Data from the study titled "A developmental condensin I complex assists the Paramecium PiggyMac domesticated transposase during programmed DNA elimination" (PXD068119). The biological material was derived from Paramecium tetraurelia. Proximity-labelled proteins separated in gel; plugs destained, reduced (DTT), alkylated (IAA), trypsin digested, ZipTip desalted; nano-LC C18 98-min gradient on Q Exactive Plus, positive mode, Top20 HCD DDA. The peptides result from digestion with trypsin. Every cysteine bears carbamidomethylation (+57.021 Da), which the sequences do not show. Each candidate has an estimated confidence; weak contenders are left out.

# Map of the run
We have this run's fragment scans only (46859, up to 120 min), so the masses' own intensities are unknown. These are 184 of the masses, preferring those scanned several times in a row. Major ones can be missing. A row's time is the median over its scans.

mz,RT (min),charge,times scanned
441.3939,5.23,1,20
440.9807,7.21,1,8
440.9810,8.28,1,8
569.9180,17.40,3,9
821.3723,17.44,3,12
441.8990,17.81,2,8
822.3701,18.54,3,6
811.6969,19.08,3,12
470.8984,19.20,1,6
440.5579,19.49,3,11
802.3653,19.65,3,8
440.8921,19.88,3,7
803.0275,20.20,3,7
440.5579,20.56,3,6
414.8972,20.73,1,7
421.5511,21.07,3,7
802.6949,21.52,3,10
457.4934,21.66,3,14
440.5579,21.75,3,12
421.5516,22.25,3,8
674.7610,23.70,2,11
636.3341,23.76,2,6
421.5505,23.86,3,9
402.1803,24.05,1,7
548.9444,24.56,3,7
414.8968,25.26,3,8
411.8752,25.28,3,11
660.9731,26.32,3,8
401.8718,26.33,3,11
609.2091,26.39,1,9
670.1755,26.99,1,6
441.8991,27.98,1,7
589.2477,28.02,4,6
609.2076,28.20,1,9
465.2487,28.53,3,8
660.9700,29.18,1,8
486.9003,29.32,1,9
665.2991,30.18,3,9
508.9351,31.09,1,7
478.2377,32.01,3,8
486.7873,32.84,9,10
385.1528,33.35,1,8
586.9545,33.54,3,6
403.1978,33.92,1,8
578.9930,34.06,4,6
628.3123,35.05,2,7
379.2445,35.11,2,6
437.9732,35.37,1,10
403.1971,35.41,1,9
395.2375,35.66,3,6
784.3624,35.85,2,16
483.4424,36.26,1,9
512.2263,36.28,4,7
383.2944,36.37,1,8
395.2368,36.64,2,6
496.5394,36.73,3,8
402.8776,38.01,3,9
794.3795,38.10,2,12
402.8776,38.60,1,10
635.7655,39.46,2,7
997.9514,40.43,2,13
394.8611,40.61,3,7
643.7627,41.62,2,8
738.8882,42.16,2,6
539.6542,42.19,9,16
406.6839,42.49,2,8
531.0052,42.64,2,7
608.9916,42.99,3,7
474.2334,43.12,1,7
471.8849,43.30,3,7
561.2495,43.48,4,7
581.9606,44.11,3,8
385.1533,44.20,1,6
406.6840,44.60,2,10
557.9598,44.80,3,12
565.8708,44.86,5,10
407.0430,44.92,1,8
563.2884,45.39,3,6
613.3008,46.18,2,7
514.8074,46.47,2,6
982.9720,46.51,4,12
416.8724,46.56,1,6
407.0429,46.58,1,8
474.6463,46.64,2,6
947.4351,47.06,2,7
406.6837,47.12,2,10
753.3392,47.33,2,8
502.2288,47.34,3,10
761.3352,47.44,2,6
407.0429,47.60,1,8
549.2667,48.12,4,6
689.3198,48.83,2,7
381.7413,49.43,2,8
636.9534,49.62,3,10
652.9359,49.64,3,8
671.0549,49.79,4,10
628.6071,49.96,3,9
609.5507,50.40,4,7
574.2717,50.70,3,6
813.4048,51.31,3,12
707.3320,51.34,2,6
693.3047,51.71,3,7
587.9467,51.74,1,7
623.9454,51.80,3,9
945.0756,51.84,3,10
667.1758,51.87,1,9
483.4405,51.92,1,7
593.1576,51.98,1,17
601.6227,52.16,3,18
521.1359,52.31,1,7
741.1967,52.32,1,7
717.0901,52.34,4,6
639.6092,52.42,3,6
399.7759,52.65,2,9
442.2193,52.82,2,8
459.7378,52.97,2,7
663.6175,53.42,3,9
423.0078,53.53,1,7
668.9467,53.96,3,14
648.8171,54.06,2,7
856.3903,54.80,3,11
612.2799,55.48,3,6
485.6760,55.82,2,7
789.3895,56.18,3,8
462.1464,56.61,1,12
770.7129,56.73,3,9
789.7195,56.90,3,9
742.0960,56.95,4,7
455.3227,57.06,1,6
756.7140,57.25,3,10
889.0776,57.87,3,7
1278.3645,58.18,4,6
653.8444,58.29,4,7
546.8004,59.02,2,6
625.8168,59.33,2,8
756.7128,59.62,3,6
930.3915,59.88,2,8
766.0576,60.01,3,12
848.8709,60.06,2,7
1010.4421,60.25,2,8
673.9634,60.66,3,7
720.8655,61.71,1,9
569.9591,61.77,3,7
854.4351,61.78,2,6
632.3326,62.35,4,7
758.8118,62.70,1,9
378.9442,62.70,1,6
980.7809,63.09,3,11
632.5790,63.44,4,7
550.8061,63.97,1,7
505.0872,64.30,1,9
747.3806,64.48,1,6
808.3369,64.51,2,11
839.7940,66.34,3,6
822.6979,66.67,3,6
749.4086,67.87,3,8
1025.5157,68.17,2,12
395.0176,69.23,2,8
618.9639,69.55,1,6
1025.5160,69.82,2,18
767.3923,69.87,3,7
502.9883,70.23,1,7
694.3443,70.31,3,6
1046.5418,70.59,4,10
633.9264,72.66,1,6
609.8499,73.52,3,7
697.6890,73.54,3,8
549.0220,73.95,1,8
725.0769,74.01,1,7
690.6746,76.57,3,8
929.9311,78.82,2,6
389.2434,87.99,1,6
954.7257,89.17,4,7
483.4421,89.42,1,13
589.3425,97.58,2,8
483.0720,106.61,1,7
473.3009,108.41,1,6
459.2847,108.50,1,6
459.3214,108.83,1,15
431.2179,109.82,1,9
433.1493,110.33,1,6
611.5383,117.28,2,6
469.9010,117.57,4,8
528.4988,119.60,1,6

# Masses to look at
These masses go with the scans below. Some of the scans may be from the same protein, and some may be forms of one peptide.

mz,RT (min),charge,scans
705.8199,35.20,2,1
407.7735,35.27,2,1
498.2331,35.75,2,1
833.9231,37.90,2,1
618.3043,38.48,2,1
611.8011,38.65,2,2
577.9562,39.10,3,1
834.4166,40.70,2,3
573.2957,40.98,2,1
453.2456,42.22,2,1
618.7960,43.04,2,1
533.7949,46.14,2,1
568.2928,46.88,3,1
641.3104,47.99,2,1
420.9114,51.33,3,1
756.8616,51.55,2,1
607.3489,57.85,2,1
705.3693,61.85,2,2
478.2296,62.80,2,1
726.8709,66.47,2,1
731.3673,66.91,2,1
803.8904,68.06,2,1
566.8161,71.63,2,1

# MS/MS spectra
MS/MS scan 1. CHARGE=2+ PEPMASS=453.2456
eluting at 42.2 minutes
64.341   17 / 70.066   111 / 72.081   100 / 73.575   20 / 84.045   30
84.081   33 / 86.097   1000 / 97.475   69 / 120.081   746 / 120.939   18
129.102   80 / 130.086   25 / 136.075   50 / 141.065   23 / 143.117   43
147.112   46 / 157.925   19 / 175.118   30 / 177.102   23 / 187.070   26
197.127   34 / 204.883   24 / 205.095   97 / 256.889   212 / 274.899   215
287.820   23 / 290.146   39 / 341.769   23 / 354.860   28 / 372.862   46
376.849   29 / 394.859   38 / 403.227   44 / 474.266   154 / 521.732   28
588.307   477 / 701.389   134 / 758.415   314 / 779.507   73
Interpreted peaks: 86.097 imm L/I, 120.081 imm F, 177.102 a2, 205.095 b2, 290.146 y2, 403.227 y3, 474.266 y4, 588.307 y5, 701.389 y6, 758.415 y7
Likeliest peptide: FGINAIRD (confidence 0.99)

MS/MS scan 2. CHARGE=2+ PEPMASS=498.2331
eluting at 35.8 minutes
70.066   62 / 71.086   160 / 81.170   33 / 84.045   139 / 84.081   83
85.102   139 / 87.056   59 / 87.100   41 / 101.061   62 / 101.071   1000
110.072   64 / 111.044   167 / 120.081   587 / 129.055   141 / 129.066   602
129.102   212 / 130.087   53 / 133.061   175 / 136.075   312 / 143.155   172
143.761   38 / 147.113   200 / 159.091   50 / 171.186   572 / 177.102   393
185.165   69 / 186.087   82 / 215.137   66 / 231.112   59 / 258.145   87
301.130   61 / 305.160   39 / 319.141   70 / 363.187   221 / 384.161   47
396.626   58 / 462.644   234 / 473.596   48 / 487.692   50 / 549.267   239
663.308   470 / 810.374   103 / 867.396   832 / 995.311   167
Interpreted peaks: 84.045 imm E-H2O, 84.081 imm K-NH3, 87.056 imm N, 101.071 a2, 120.081 imm F, 129.066 b2, 129.102 y1-H2O, 130.087 y1-NH3, 147.113 y1, 159.091 imm W, 186.087 b3, 258.145 y2-H2O, 301.130 internal-NW, 319.141 internal-GFN, 363.187 y3, 549.267 y4, 663.308 y5, 810.374 y6, 867.396 y7
Likeliest peptide: GAGFNWSEK (confidence 0.99)

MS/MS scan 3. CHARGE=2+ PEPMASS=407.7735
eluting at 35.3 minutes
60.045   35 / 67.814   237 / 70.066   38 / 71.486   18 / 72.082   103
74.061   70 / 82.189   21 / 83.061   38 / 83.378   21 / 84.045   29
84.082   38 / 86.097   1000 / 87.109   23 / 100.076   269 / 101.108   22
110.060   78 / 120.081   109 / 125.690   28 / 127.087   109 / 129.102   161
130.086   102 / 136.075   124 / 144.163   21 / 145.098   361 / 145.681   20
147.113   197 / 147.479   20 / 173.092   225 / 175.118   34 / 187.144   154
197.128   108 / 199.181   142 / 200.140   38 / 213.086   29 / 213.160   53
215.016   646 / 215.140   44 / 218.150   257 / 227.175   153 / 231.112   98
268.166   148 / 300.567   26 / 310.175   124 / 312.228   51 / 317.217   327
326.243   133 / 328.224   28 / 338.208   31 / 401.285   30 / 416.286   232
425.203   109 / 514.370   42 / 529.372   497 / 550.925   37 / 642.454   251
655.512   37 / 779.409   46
Interpreted peaks: 72.082 imm V, 74.061 imm T, 84.082 imm K-NH3, 86.097 imm L/I, 101.108 imm K, 129.102 y1-H2O, 130.086 y1-NH3, 145.098 a2, 147.113 y1, 173.092 b2, 187.144 internal-TI-CO, 197.128 internal-TI-H2O, 199.181 internal-IL-CO, 200.140 y2-H2O, 213.160 internal-LV, 215.140 internal-TI, 218.150 y2, 227.175 internal-IL, 268.166 b3-H2O, 312.228 internal-LVV, 317.217 y3, 326.243 internal-ILV, 328.224 internal-TIL, 416.286 y4, 529.372 y5, 642.454 y6
Likeliest peptide: ATILVVAK (confidence 0.99)

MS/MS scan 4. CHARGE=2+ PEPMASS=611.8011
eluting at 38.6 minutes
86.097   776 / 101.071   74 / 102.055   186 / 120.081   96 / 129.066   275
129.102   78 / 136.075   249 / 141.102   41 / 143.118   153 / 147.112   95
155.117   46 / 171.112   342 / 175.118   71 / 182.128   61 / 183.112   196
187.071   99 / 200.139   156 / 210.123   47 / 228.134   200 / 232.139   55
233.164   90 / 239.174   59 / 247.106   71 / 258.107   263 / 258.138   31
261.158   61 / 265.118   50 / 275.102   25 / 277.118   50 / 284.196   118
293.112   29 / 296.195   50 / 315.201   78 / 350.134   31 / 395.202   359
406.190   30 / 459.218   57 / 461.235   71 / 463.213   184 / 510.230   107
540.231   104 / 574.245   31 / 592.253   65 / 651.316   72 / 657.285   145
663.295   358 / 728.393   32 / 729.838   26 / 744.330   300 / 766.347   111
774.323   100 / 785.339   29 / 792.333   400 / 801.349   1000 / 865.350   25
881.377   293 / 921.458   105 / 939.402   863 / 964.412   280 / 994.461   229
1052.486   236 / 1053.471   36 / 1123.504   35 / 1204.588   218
Interpreted peaks: 86.097 imm L/I, 102.055 imm E, 120.081 imm F, 129.102 y1-H2O, 143.118 a2, 147.112 y1, 171.112 b2, 258.107 internal-AEG, 284.196 b3, 406.190 y4, 461.235 internal-AIFE, 463.213 y5, 574.245 y6-H2O, 592.253 y6, 663.295 y7, 774.323 y8-H2O, 792.333 y8, 939.402 y9, 1052.486 y10
Likeliest peptide: VAIFEAEGGSDK (confidence 0.99)

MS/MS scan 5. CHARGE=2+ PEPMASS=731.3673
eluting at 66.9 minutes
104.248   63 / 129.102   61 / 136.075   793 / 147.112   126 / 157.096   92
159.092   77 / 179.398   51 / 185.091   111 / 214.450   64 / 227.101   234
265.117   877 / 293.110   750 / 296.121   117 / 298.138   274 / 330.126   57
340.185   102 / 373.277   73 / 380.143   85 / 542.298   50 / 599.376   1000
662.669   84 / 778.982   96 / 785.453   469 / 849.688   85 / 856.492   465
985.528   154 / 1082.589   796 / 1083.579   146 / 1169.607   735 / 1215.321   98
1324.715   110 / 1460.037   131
Interpreted peaks: 129.102 y1-H2O, 136.075 imm Y, 147.112 y1, 157.096 internal-SP-CO, 159.092 imm W, 185.091 internal-SP, 227.101 internal-PE, 265.117 a2, 293.110 b2, 298.138 internal-PEA, 340.185 internal-PEL, 373.277 y3, 380.143 b3, 599.376 y5, 785.453 y6, 856.492 y7, 985.528 y8, 1082.589 y9, 1169.607 y10
Likeliest peptide: YESPEAWPELIK (confidence 0.99)

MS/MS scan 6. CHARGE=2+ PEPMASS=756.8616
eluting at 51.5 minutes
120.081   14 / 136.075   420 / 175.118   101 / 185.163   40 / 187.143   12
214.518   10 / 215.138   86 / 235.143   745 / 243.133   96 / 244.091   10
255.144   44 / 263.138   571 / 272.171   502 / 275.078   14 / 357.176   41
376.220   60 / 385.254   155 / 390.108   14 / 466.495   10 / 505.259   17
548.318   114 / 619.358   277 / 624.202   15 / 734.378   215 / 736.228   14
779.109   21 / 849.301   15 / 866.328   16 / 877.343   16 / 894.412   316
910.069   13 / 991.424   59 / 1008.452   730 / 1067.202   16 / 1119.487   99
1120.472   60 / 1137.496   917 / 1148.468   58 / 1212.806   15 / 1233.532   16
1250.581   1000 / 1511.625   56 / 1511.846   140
Interpreted peaks: 136.075 imm Y, 175.118 y1, 215.138 internal-IE-CO, 235.143 a2, 243.133 internal-IE, 244.091 internal-EN, 255.144 y2-NH3, 263.138 b2, 272.171 y2, 275.078 internal-NC, 357.176 internal-IEN, 376.220 b3, 385.254 y3, 390.108 internal-NCD, 505.259 b4, 548.318 y4, 619.358 y5, 734.378 y6, 877.343 b7-NH3, 894.412 y7, 991.424 y8-NH3, 1008.452 y8, 1119.487 y9-H2O, 1120.472 y9-NH3, 1137.496 y9, 1250.581 y10
Likeliest peptide: YVIENCDAYIPR (confidence 0.99)

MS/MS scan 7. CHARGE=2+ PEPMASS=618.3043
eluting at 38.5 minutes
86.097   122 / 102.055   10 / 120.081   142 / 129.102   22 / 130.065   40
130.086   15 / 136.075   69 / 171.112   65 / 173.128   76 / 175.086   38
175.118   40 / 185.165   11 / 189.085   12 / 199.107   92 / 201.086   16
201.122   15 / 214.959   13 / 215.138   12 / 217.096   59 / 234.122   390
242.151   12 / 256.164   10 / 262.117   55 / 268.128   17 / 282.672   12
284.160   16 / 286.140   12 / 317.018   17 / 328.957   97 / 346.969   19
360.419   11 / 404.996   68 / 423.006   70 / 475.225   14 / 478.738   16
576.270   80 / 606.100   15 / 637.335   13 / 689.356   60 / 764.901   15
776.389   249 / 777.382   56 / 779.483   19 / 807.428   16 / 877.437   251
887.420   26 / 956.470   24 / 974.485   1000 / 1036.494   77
Interpreted peaks: 86.097 imm L/I, 102.055 imm E, 120.081 imm F, 171.112 internal-PT-CO, 173.128 internal-SL-CO, 175.118 y1, 189.085 internal-TS, 199.107 internal-PT, 201.122 internal-SL, 215.138 internal-LT, 234.122 a2, 262.117 b2, 268.128 internal-PTS-H2O, 286.140 internal-PTS, 475.225 y4, 478.738 y9-H2O++, 576.270 y5, 689.356 y6, 776.389 y7, 877.437 y8, 956.470 y9-H2O, 974.485 y9
Likeliest peptide: NFPTSLTNGER (confidence 0.99)

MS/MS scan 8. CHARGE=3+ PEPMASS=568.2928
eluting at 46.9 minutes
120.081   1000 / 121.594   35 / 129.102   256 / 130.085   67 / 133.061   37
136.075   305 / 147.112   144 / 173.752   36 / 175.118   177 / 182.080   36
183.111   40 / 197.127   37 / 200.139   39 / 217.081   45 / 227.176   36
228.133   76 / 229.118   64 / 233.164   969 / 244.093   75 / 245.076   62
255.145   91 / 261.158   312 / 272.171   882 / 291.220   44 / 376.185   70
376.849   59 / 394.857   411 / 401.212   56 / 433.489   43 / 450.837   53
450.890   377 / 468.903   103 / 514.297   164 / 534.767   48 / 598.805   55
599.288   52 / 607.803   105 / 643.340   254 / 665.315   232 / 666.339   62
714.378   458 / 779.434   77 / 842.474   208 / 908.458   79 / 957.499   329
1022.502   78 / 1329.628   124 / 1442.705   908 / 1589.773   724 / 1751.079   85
Interpreted peaks: 120.081 imm F, 175.118 y1, 200.139 internal-KA, 217.081 internal-DE-CO, 229.118 internal-LD, 233.164 a2, 244.093 internal-QD, 245.076 internal-DE, 255.145 y2-NH3, 261.158 b2, 272.171 y2, 376.185 internal-FLD, 401.212 y3, 514.297 y4, 534.767 y9-NH3++, 599.288 y10-NH3++, 607.803 y10++, 643.340 y5, 665.315 y11++, 714.378 y6, 842.474 y7, 957.499 y8, 1329.628 y11, 1442.705 y12, 1589.773 y13
Likeliest peptide: IFLDEQDKAELEPR (confidence 0.99)

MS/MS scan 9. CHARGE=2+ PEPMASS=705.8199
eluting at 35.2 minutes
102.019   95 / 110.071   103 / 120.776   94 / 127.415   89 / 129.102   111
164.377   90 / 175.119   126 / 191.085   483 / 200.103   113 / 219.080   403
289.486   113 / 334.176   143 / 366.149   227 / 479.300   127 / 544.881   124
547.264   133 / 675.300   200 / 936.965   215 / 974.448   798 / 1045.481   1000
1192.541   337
Interpreted peaks: 175.119 y1, 191.085 a2, 219.080 b2, 366.149 b3, 675.300 y5, 974.448 y8, 1045.481 y9, 1192.541 y10
Likeliest peptide: M(ox)AFAGLENEQER (confidence 0.90)

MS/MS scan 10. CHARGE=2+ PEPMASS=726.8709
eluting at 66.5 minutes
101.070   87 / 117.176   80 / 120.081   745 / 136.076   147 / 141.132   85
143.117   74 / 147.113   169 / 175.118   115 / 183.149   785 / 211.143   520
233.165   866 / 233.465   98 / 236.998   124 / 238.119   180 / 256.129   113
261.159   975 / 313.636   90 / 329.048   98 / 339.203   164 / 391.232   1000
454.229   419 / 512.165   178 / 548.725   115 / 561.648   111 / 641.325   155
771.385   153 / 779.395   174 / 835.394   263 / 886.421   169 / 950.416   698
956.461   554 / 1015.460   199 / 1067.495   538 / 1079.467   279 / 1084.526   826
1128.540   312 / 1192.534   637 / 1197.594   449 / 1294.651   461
Interpreted peaks: 101.070 imm Q, 120.081 imm F, 136.076 imm Y, 147.113 y1, 183.149 internal-PL-CO, 211.143 internal-PL, 238.119 b3-H2O, 256.129 b3, 339.203 internal-PLQ, 391.232 y3, 454.229 internal-PLQD, 641.325 y5, 956.461 y8, 1067.495 y9-NH3, 1084.526 y9, 1197.594 y10, 1294.651 y11
Likeliest peptide: ASPLQDISSYPFK (confidence 0.99)

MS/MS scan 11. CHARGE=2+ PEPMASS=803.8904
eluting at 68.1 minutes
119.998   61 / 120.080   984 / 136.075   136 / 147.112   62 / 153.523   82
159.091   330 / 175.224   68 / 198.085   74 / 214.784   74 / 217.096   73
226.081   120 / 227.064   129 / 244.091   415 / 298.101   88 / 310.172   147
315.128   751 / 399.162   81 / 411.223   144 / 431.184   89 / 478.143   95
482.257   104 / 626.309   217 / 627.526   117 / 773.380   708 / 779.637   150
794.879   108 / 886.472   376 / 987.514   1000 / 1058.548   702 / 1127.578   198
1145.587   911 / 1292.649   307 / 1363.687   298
Interpreted peaks: 120.080 imm F, 136.075 imm Y, 147.112 y1, 226.081 b2-H2O, 227.064 b2-NH3, 244.091 b2, 298.101 b3-NH3, 310.172 y2, 315.128 b3, 411.223 y3, 482.257 y4, 626.309 y6, 773.380 y7, 794.879 precursor-H2O++, 886.472 y8, 987.514 y9, 1058.548 y10, 1127.578 y11-H2O, 1145.587 y11, 1292.649 y12, 1363.687 y13
Likeliest peptide: QDAFSATLFSGATYK (confidence 0.99)

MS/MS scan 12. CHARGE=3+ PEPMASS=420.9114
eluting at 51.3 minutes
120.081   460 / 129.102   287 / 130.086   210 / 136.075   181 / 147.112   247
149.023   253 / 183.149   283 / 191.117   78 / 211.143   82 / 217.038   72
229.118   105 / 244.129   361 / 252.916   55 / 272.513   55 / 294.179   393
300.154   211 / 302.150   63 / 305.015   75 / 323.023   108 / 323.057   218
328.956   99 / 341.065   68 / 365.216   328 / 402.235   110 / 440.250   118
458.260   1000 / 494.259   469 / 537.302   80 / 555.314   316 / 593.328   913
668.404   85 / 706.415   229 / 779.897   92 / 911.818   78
Interpreted peaks: 120.081 imm F, 129.102 y1-H2O, 130.086 y1-NH3, 147.112 y1, 183.149 internal-IP-CO, 211.143 internal-IP, 229.118 internal-VE, 244.129 b2, 294.179 y2, 300.154 internal-VEA, 365.216 y3, 402.235 y7++, 440.250 b4-H2O, 458.260 b4, 494.259 y4, 537.302 b5-H2O, 555.314 b5, 593.328 y5, 668.404 b6, 706.415 y6
Likeliest peptide: KDTIPIVEAFK (confidence 0.99)

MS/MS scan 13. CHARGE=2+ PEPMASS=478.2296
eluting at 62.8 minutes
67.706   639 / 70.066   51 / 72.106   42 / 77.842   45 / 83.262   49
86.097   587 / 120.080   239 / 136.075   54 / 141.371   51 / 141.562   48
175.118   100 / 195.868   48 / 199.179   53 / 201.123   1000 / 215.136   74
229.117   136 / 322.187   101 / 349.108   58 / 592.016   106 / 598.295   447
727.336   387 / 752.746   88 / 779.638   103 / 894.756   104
Interpreted peaks: 86.097 imm L/I, 120.080 imm F, 175.118 y1, 201.123 a2, 229.117 b2, 322.187 y2, 598.295 y4, 727.336 y5
Likeliest peptide: DLEFEFR (confidence 0.95)

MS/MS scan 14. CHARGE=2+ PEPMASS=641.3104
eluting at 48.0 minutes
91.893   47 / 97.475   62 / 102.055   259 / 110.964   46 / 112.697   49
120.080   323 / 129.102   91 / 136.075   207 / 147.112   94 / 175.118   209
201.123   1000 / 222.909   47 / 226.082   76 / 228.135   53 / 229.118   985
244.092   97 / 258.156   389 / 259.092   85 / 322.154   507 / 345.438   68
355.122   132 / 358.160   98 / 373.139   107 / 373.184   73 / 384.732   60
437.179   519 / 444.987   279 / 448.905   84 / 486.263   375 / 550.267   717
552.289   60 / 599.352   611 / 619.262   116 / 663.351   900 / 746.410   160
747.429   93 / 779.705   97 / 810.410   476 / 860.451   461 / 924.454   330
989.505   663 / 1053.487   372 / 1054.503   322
Interpreted peaks: 102.055 imm E, 120.080 imm F, 175.118 y1, 201.123 a2, 226.082 internal-EN-H2O, 229.118 b2, 244.092 internal-EN, 258.156 y2-CH4SO, 259.092 internal-EE, 322.154 y2, 358.160 b3, 373.184 y3-CH4SO, 437.179 y3, 486.263 y4-CH4SO, 550.267 y4, 599.352 y5-CH4SO, 619.262 b5, 663.351 y5, 810.410 y6, 924.454 y7, 989.505 y8-CH4SO, 1053.487 y8
Likeliest peptide: VEENFIIDM(ox)R (confidence 0.99)

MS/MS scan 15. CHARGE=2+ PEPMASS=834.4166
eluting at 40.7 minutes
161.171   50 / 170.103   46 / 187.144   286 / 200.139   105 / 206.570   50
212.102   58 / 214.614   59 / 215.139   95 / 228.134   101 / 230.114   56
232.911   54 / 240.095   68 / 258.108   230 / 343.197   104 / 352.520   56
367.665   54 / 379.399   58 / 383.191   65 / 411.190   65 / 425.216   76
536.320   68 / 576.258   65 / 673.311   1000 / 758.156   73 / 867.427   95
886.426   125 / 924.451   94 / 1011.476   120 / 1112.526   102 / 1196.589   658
Interpreted peaks: 187.144 a2, 200.139 y2-H2O, 212.102 internal-PN, 215.139 b2, 230.114 internal-QE-CO, 258.108 internal-QE, 343.197 b3, 425.216 internal-PNVN, 576.258 y6, 673.311 y7, 886.426 y9, 1196.589 y12
Likeliest peptide: TIQEPNVNVPN(deam)GDAAK (confidence 0.80)

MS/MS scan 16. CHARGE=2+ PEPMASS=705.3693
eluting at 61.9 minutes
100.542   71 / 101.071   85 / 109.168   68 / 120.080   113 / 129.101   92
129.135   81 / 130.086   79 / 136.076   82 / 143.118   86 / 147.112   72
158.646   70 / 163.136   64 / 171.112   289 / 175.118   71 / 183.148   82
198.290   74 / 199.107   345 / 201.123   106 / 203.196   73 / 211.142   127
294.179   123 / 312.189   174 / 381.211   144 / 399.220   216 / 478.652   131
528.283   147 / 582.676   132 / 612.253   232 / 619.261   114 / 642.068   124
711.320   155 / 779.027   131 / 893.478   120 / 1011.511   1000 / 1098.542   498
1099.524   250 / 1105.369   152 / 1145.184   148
Interpreted peaks: 120.080 imm F, 129.101 y1-H2O, 130.086 y1-NH3, 136.076 imm Y, 147.112 y1, 171.112 a2, 183.148 internal-PL-CO, 199.107 b2, 201.123 internal-LS, 211.142 internal-PL, 294.179 y2, 312.189 b3, 381.211 b4-H2O, 399.220 b4, 528.283 y4, 1011.511 y9, 1098.542 y10
Likeliest peptide: TPLSPADTVAYFK (confidence 0.99)

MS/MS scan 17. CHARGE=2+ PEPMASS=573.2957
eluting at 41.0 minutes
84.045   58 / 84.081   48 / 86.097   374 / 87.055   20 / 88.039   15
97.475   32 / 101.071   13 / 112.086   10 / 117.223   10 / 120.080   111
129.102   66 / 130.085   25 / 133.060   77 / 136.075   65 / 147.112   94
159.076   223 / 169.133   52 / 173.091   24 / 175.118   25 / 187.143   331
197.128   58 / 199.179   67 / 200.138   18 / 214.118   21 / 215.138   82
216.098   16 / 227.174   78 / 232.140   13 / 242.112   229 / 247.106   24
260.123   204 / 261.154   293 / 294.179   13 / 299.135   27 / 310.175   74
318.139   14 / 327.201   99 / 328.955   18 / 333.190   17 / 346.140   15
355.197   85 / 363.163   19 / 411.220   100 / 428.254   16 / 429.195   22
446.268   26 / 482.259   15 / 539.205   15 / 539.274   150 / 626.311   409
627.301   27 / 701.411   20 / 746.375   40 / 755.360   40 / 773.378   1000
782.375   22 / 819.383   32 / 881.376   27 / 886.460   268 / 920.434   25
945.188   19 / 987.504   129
Against scan 11, the neutral mass is about 461.19 Da lighter. Recurring here: scan 11's y1, y2, y3, y4, y6, y7, y8 and y9.
Interpreted peaks: 84.081 imm K-NH3, 86.097 imm L/I, 120.080 imm F, 129.102 y1-H2O, 130.085 y1-NH3, 136.075 imm Y, 147.112 y1, 159.076 b2, 173.091 internal-AT, 187.143 internal-TL-CO, 197.128 internal-TL-H2O, 215.138 internal-TL, 216.098 internal-SGA, 242.112 b3-H2O, 260.123 b3, 310.175 y2, 355.197 b4-H2O, 363.163 internal-FSGA, 411.220 y3, 482.259 y4, 539.274 y5, 626.311 y6, 773.378 y7, 886.460 y8, 987.504 y9
Likeliest peptide: SATLFSGATYK (confidence 0.99)

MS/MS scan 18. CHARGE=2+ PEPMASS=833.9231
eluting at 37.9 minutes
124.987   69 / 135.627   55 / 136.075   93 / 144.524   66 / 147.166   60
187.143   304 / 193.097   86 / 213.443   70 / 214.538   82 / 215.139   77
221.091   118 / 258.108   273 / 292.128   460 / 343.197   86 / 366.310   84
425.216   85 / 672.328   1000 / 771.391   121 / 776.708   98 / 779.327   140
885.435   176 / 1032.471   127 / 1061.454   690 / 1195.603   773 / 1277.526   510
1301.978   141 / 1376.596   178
Interpreted peaks: 187.143 a2, 215.139 b2, 258.108 internal-QE, 343.197 b3, 425.216 internal-PNVN, 672.328 y7, 771.391 y8, 885.435 y9, 1195.603 y12
Likeliest peptide: TIQEPNVNVPNGDAAK (confidence 0.90)

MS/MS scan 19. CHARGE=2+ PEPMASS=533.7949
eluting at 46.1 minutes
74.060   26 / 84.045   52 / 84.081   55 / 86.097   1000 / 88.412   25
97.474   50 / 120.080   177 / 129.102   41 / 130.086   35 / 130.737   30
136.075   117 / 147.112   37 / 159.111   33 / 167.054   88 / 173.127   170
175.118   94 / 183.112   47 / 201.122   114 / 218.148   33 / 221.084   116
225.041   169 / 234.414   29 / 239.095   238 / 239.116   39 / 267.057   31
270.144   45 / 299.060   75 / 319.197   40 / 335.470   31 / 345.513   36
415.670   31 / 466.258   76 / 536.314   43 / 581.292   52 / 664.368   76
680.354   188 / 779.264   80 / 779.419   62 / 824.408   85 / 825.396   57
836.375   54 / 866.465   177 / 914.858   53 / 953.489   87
Interpreted peaks: 74.060 imm T, 84.081 imm K-NH3, 86.097 imm L/I, 120.080 imm F, 129.102 y1-H2O, 130.086 y1-NH3, 147.112 y1, 173.127 a2, 183.112 b2-H2O, 201.122 b2, 218.148 y2, 270.144 b3-H2O, 319.197 y3, 466.258 y4, 581.292 y5, 680.354 y6, 779.419 y7, 866.465 y8, 953.489 y9
Likeliest peptide: LSSVVDFTAK (confidence 0.99)

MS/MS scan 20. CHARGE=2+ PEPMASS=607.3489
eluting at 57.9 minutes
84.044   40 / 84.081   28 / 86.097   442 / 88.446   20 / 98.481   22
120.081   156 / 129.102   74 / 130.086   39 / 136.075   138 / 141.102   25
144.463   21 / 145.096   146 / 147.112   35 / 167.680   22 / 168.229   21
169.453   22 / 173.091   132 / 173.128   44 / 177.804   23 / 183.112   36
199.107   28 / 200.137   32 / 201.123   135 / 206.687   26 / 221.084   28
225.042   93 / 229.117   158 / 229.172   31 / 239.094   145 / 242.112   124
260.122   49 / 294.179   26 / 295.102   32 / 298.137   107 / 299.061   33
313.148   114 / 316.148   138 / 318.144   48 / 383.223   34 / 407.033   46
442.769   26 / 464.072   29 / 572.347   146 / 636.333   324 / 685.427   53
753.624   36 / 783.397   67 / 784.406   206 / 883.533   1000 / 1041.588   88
Interpreted peaks: 86.097 imm L/I, 145.096 a2, 173.091 b2, 199.107 internal-PT, 242.112 b3-H2O, 260.122 b3, 313.148 b4-H2O, 383.223 internal-APTL, 572.347 y6, 685.427 y7, 883.533 y9, 1041.588 y11
Likeliest peptide: TASAPTLGGLLGR (confidence 0.90)

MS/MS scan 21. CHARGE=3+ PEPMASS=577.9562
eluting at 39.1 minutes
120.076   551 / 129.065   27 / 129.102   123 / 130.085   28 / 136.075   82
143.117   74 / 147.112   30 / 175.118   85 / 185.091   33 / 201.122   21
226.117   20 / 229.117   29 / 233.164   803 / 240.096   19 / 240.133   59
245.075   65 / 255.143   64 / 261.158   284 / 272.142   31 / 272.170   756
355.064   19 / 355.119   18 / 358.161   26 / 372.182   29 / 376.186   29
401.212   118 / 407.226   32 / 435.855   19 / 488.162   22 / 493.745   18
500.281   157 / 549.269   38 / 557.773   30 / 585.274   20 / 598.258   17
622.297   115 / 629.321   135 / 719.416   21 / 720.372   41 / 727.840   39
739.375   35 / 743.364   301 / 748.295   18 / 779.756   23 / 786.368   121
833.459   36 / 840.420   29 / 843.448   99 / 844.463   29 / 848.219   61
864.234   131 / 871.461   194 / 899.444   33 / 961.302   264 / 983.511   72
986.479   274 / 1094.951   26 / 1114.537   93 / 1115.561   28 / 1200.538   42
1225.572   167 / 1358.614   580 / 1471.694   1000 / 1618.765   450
Interpreted peaks: 175.118 y1, 201.122 internal-LD-CO, 229.117 internal-LD, 233.164 a2, 245.075 internal-DE, 255.143 y2-NH3, 261.158 b2, 272.170 y2, 358.161 internal-LDE, 372.182 y6++, 376.186 internal-FLD, 401.212 y3, 488.162 internal-DEQD, 493.745 y8++, 500.281 y4, 549.269 y9-NH3++, 557.773 y9++, 622.297 y10++, 629.321 y5, 727.840 y12-NH3++, 743.364 y6, 871.461 y7, 986.479 y8, 1114.537 y9, 1225.572 y10-H2O, 1358.614 y11, 1471.694 y12, 1618.765 y13
Likeliest peptide: IFLDEQDKNEVEPR (confidence 0.99)

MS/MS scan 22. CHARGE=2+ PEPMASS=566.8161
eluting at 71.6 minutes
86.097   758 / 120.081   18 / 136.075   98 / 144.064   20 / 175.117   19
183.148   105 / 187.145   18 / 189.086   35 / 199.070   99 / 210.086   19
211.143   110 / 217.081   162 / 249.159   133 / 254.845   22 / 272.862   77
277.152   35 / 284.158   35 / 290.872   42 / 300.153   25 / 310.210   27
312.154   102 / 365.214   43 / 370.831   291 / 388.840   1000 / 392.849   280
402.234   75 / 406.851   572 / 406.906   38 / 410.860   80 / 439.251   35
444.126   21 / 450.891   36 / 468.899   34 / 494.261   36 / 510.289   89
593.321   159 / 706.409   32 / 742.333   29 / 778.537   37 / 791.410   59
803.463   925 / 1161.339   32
Against scan 12, the neutral mass is about 128.09 Da lighter. The peaks in common include scan 12's y3, y4, y5, y6 and y7++.
Interpreted peaks: 86.097 imm L/I, 120.081 imm F, 183.148 internal-IP-CO, 189.086 a2, 199.070 b2-H2O, 211.143 internal-IP, 217.081 b2, 277.152 y2-NH3, 300.153 internal-VEA, 310.210 internal-PIV, 312.154 b3-H2O, 365.214 y3, 402.234 y7++, 439.251 internal-PIVE, 494.261 y4, 510.289 internal-PIVEA, 593.321 y5, 706.409 y6, 803.463 y7
Likeliest peptide: DTIPIVEAFK (confidence 0.99)

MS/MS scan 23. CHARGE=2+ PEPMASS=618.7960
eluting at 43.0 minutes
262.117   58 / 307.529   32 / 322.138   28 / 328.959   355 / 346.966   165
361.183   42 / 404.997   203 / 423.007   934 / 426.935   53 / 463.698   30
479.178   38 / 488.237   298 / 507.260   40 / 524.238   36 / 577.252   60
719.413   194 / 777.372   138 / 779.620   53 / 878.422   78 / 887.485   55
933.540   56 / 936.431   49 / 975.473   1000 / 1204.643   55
Against scan 7, the neutral mass is about 0.98 Da heavier. Recurring here: that scan's b2. Moved by the same mass: that scan's y5 to 577.252, y7 to 777.372, y8 to 878.422, y9 to 975.473.
Interpreted peaks: 262.117 b2, 361.183 y3, 488.237 y9++, 577.252 y5, 777.372 y7, 878.422 y8, 975.473 y9
Likeliest peptide: NFPTSLTN(deam)GER (confidence 0.98)

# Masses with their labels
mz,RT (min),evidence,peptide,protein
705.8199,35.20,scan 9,M(ox)AFAGLENEQER,"Chromosome undetermined scaffold_14, whole genome shotgun sequence (A0C010)"
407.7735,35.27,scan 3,ATILVVAK,40S ribosomal protein S7 (A0BE05)
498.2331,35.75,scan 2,GAGFNWSEK,"Chromosome undetermined scaffold_14, whole genome shotgun sequence (A0C010)"
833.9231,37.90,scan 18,TIQEPNVNVPNGDAAK,"Chromosome undetermined scaffold_14, whole genome shotgun sequence (A0C010)"
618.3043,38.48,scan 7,NFPTSLTNGER,DUF6815 domain-containing protein (A0DC22)
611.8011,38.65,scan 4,VAIFEAEGGSDK,DUF6815 domain-containing protein (A0DC22)
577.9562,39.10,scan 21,IFLDEQDKNEVEPR,a variant or close relative of 40S ribosomal protein S7 (A0BE05)
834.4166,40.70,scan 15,TIQEPNVNVPN(deam)GDAAK (uncertain),"Chromosome undetermined scaffold_14, whole genome shotgun sequence (A0C010), if the peptide is right"
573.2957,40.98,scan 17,SATLFSGATYK,DUF6815 domain-containing protein (A0DC22)
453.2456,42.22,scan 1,FGINAIRD,DUF6815 domain-containing protein (A0DC22)
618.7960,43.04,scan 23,NFPTSLTN(deam)GER,DUF6815 domain-containing protein (A0DC22)
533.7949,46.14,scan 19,LSSVVDFTAK,a variant or close relative of 40S ribosomal protein S7 (A0BE05)
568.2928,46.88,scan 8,IFLDEQDKAELEPR,40S ribosomal protein S7 (A0BE05)
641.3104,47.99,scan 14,VEENFIIDM(ox)R,DUF6815 domain-containing protein (A0DC22)
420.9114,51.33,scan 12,KDTIPIVEAFK,DUF6815 domain-containing protein (A0DC22)
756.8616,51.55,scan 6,YVIENCDAYIPR,DUF6815 domain-containing protein (A0DC22)
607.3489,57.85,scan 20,TASAPTLGGLLGR,"Chromosome undetermined scaffold_14, whole genome shotgun sequence (A0C010)"
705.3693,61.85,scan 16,TPLSPADTVAYFK,DUF6815 domain-containing protein (A0DC22)
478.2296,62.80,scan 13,DLEFEFR,40S ribosomal protein S7 (A0BE05)
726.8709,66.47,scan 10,ASPLQDISSYPFK,Transmembrane protein 177 (A0C4D8)
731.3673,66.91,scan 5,YESPEAWPELIK,DUF6815 domain-containing protein (A0DC22)
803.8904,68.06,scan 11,QDAFSATLFSGATYK,DUF6815 domain-containing protein (A0DC22)
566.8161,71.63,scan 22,DTIPIVEAFK,DUF6815 domain-containing protein (A0DC22)

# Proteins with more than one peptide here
- Scans 1, 4, 5, 6, 7, 11, 12, 14, 16, 17, 22 and 23: 11 peptides of DUF6815 domain-containing protein (GSPATT00015466001, A0DC22). These scans cover residues 11-22, 29-39, 61-72, 121-133, 140-150, 214-223, 254-280 and 355-362 of its 362 residues.
- Scans 2, 9, 18 and 20: 4 peptides of Chromosome undetermined scaffold_14, whole genome shotgun sequence (GSPATT00005980001, A0C010). These scans cover residues 6-21, 42-54, 69-77 and 95-106 of its 116 residues. Scan 15 may belong here too.
- Scans 3, 8, 13, 19 and 21: 5 peptides of 40S ribosomal protein S7 (GSPATT00027803001, A0BE05) or of its close relatives.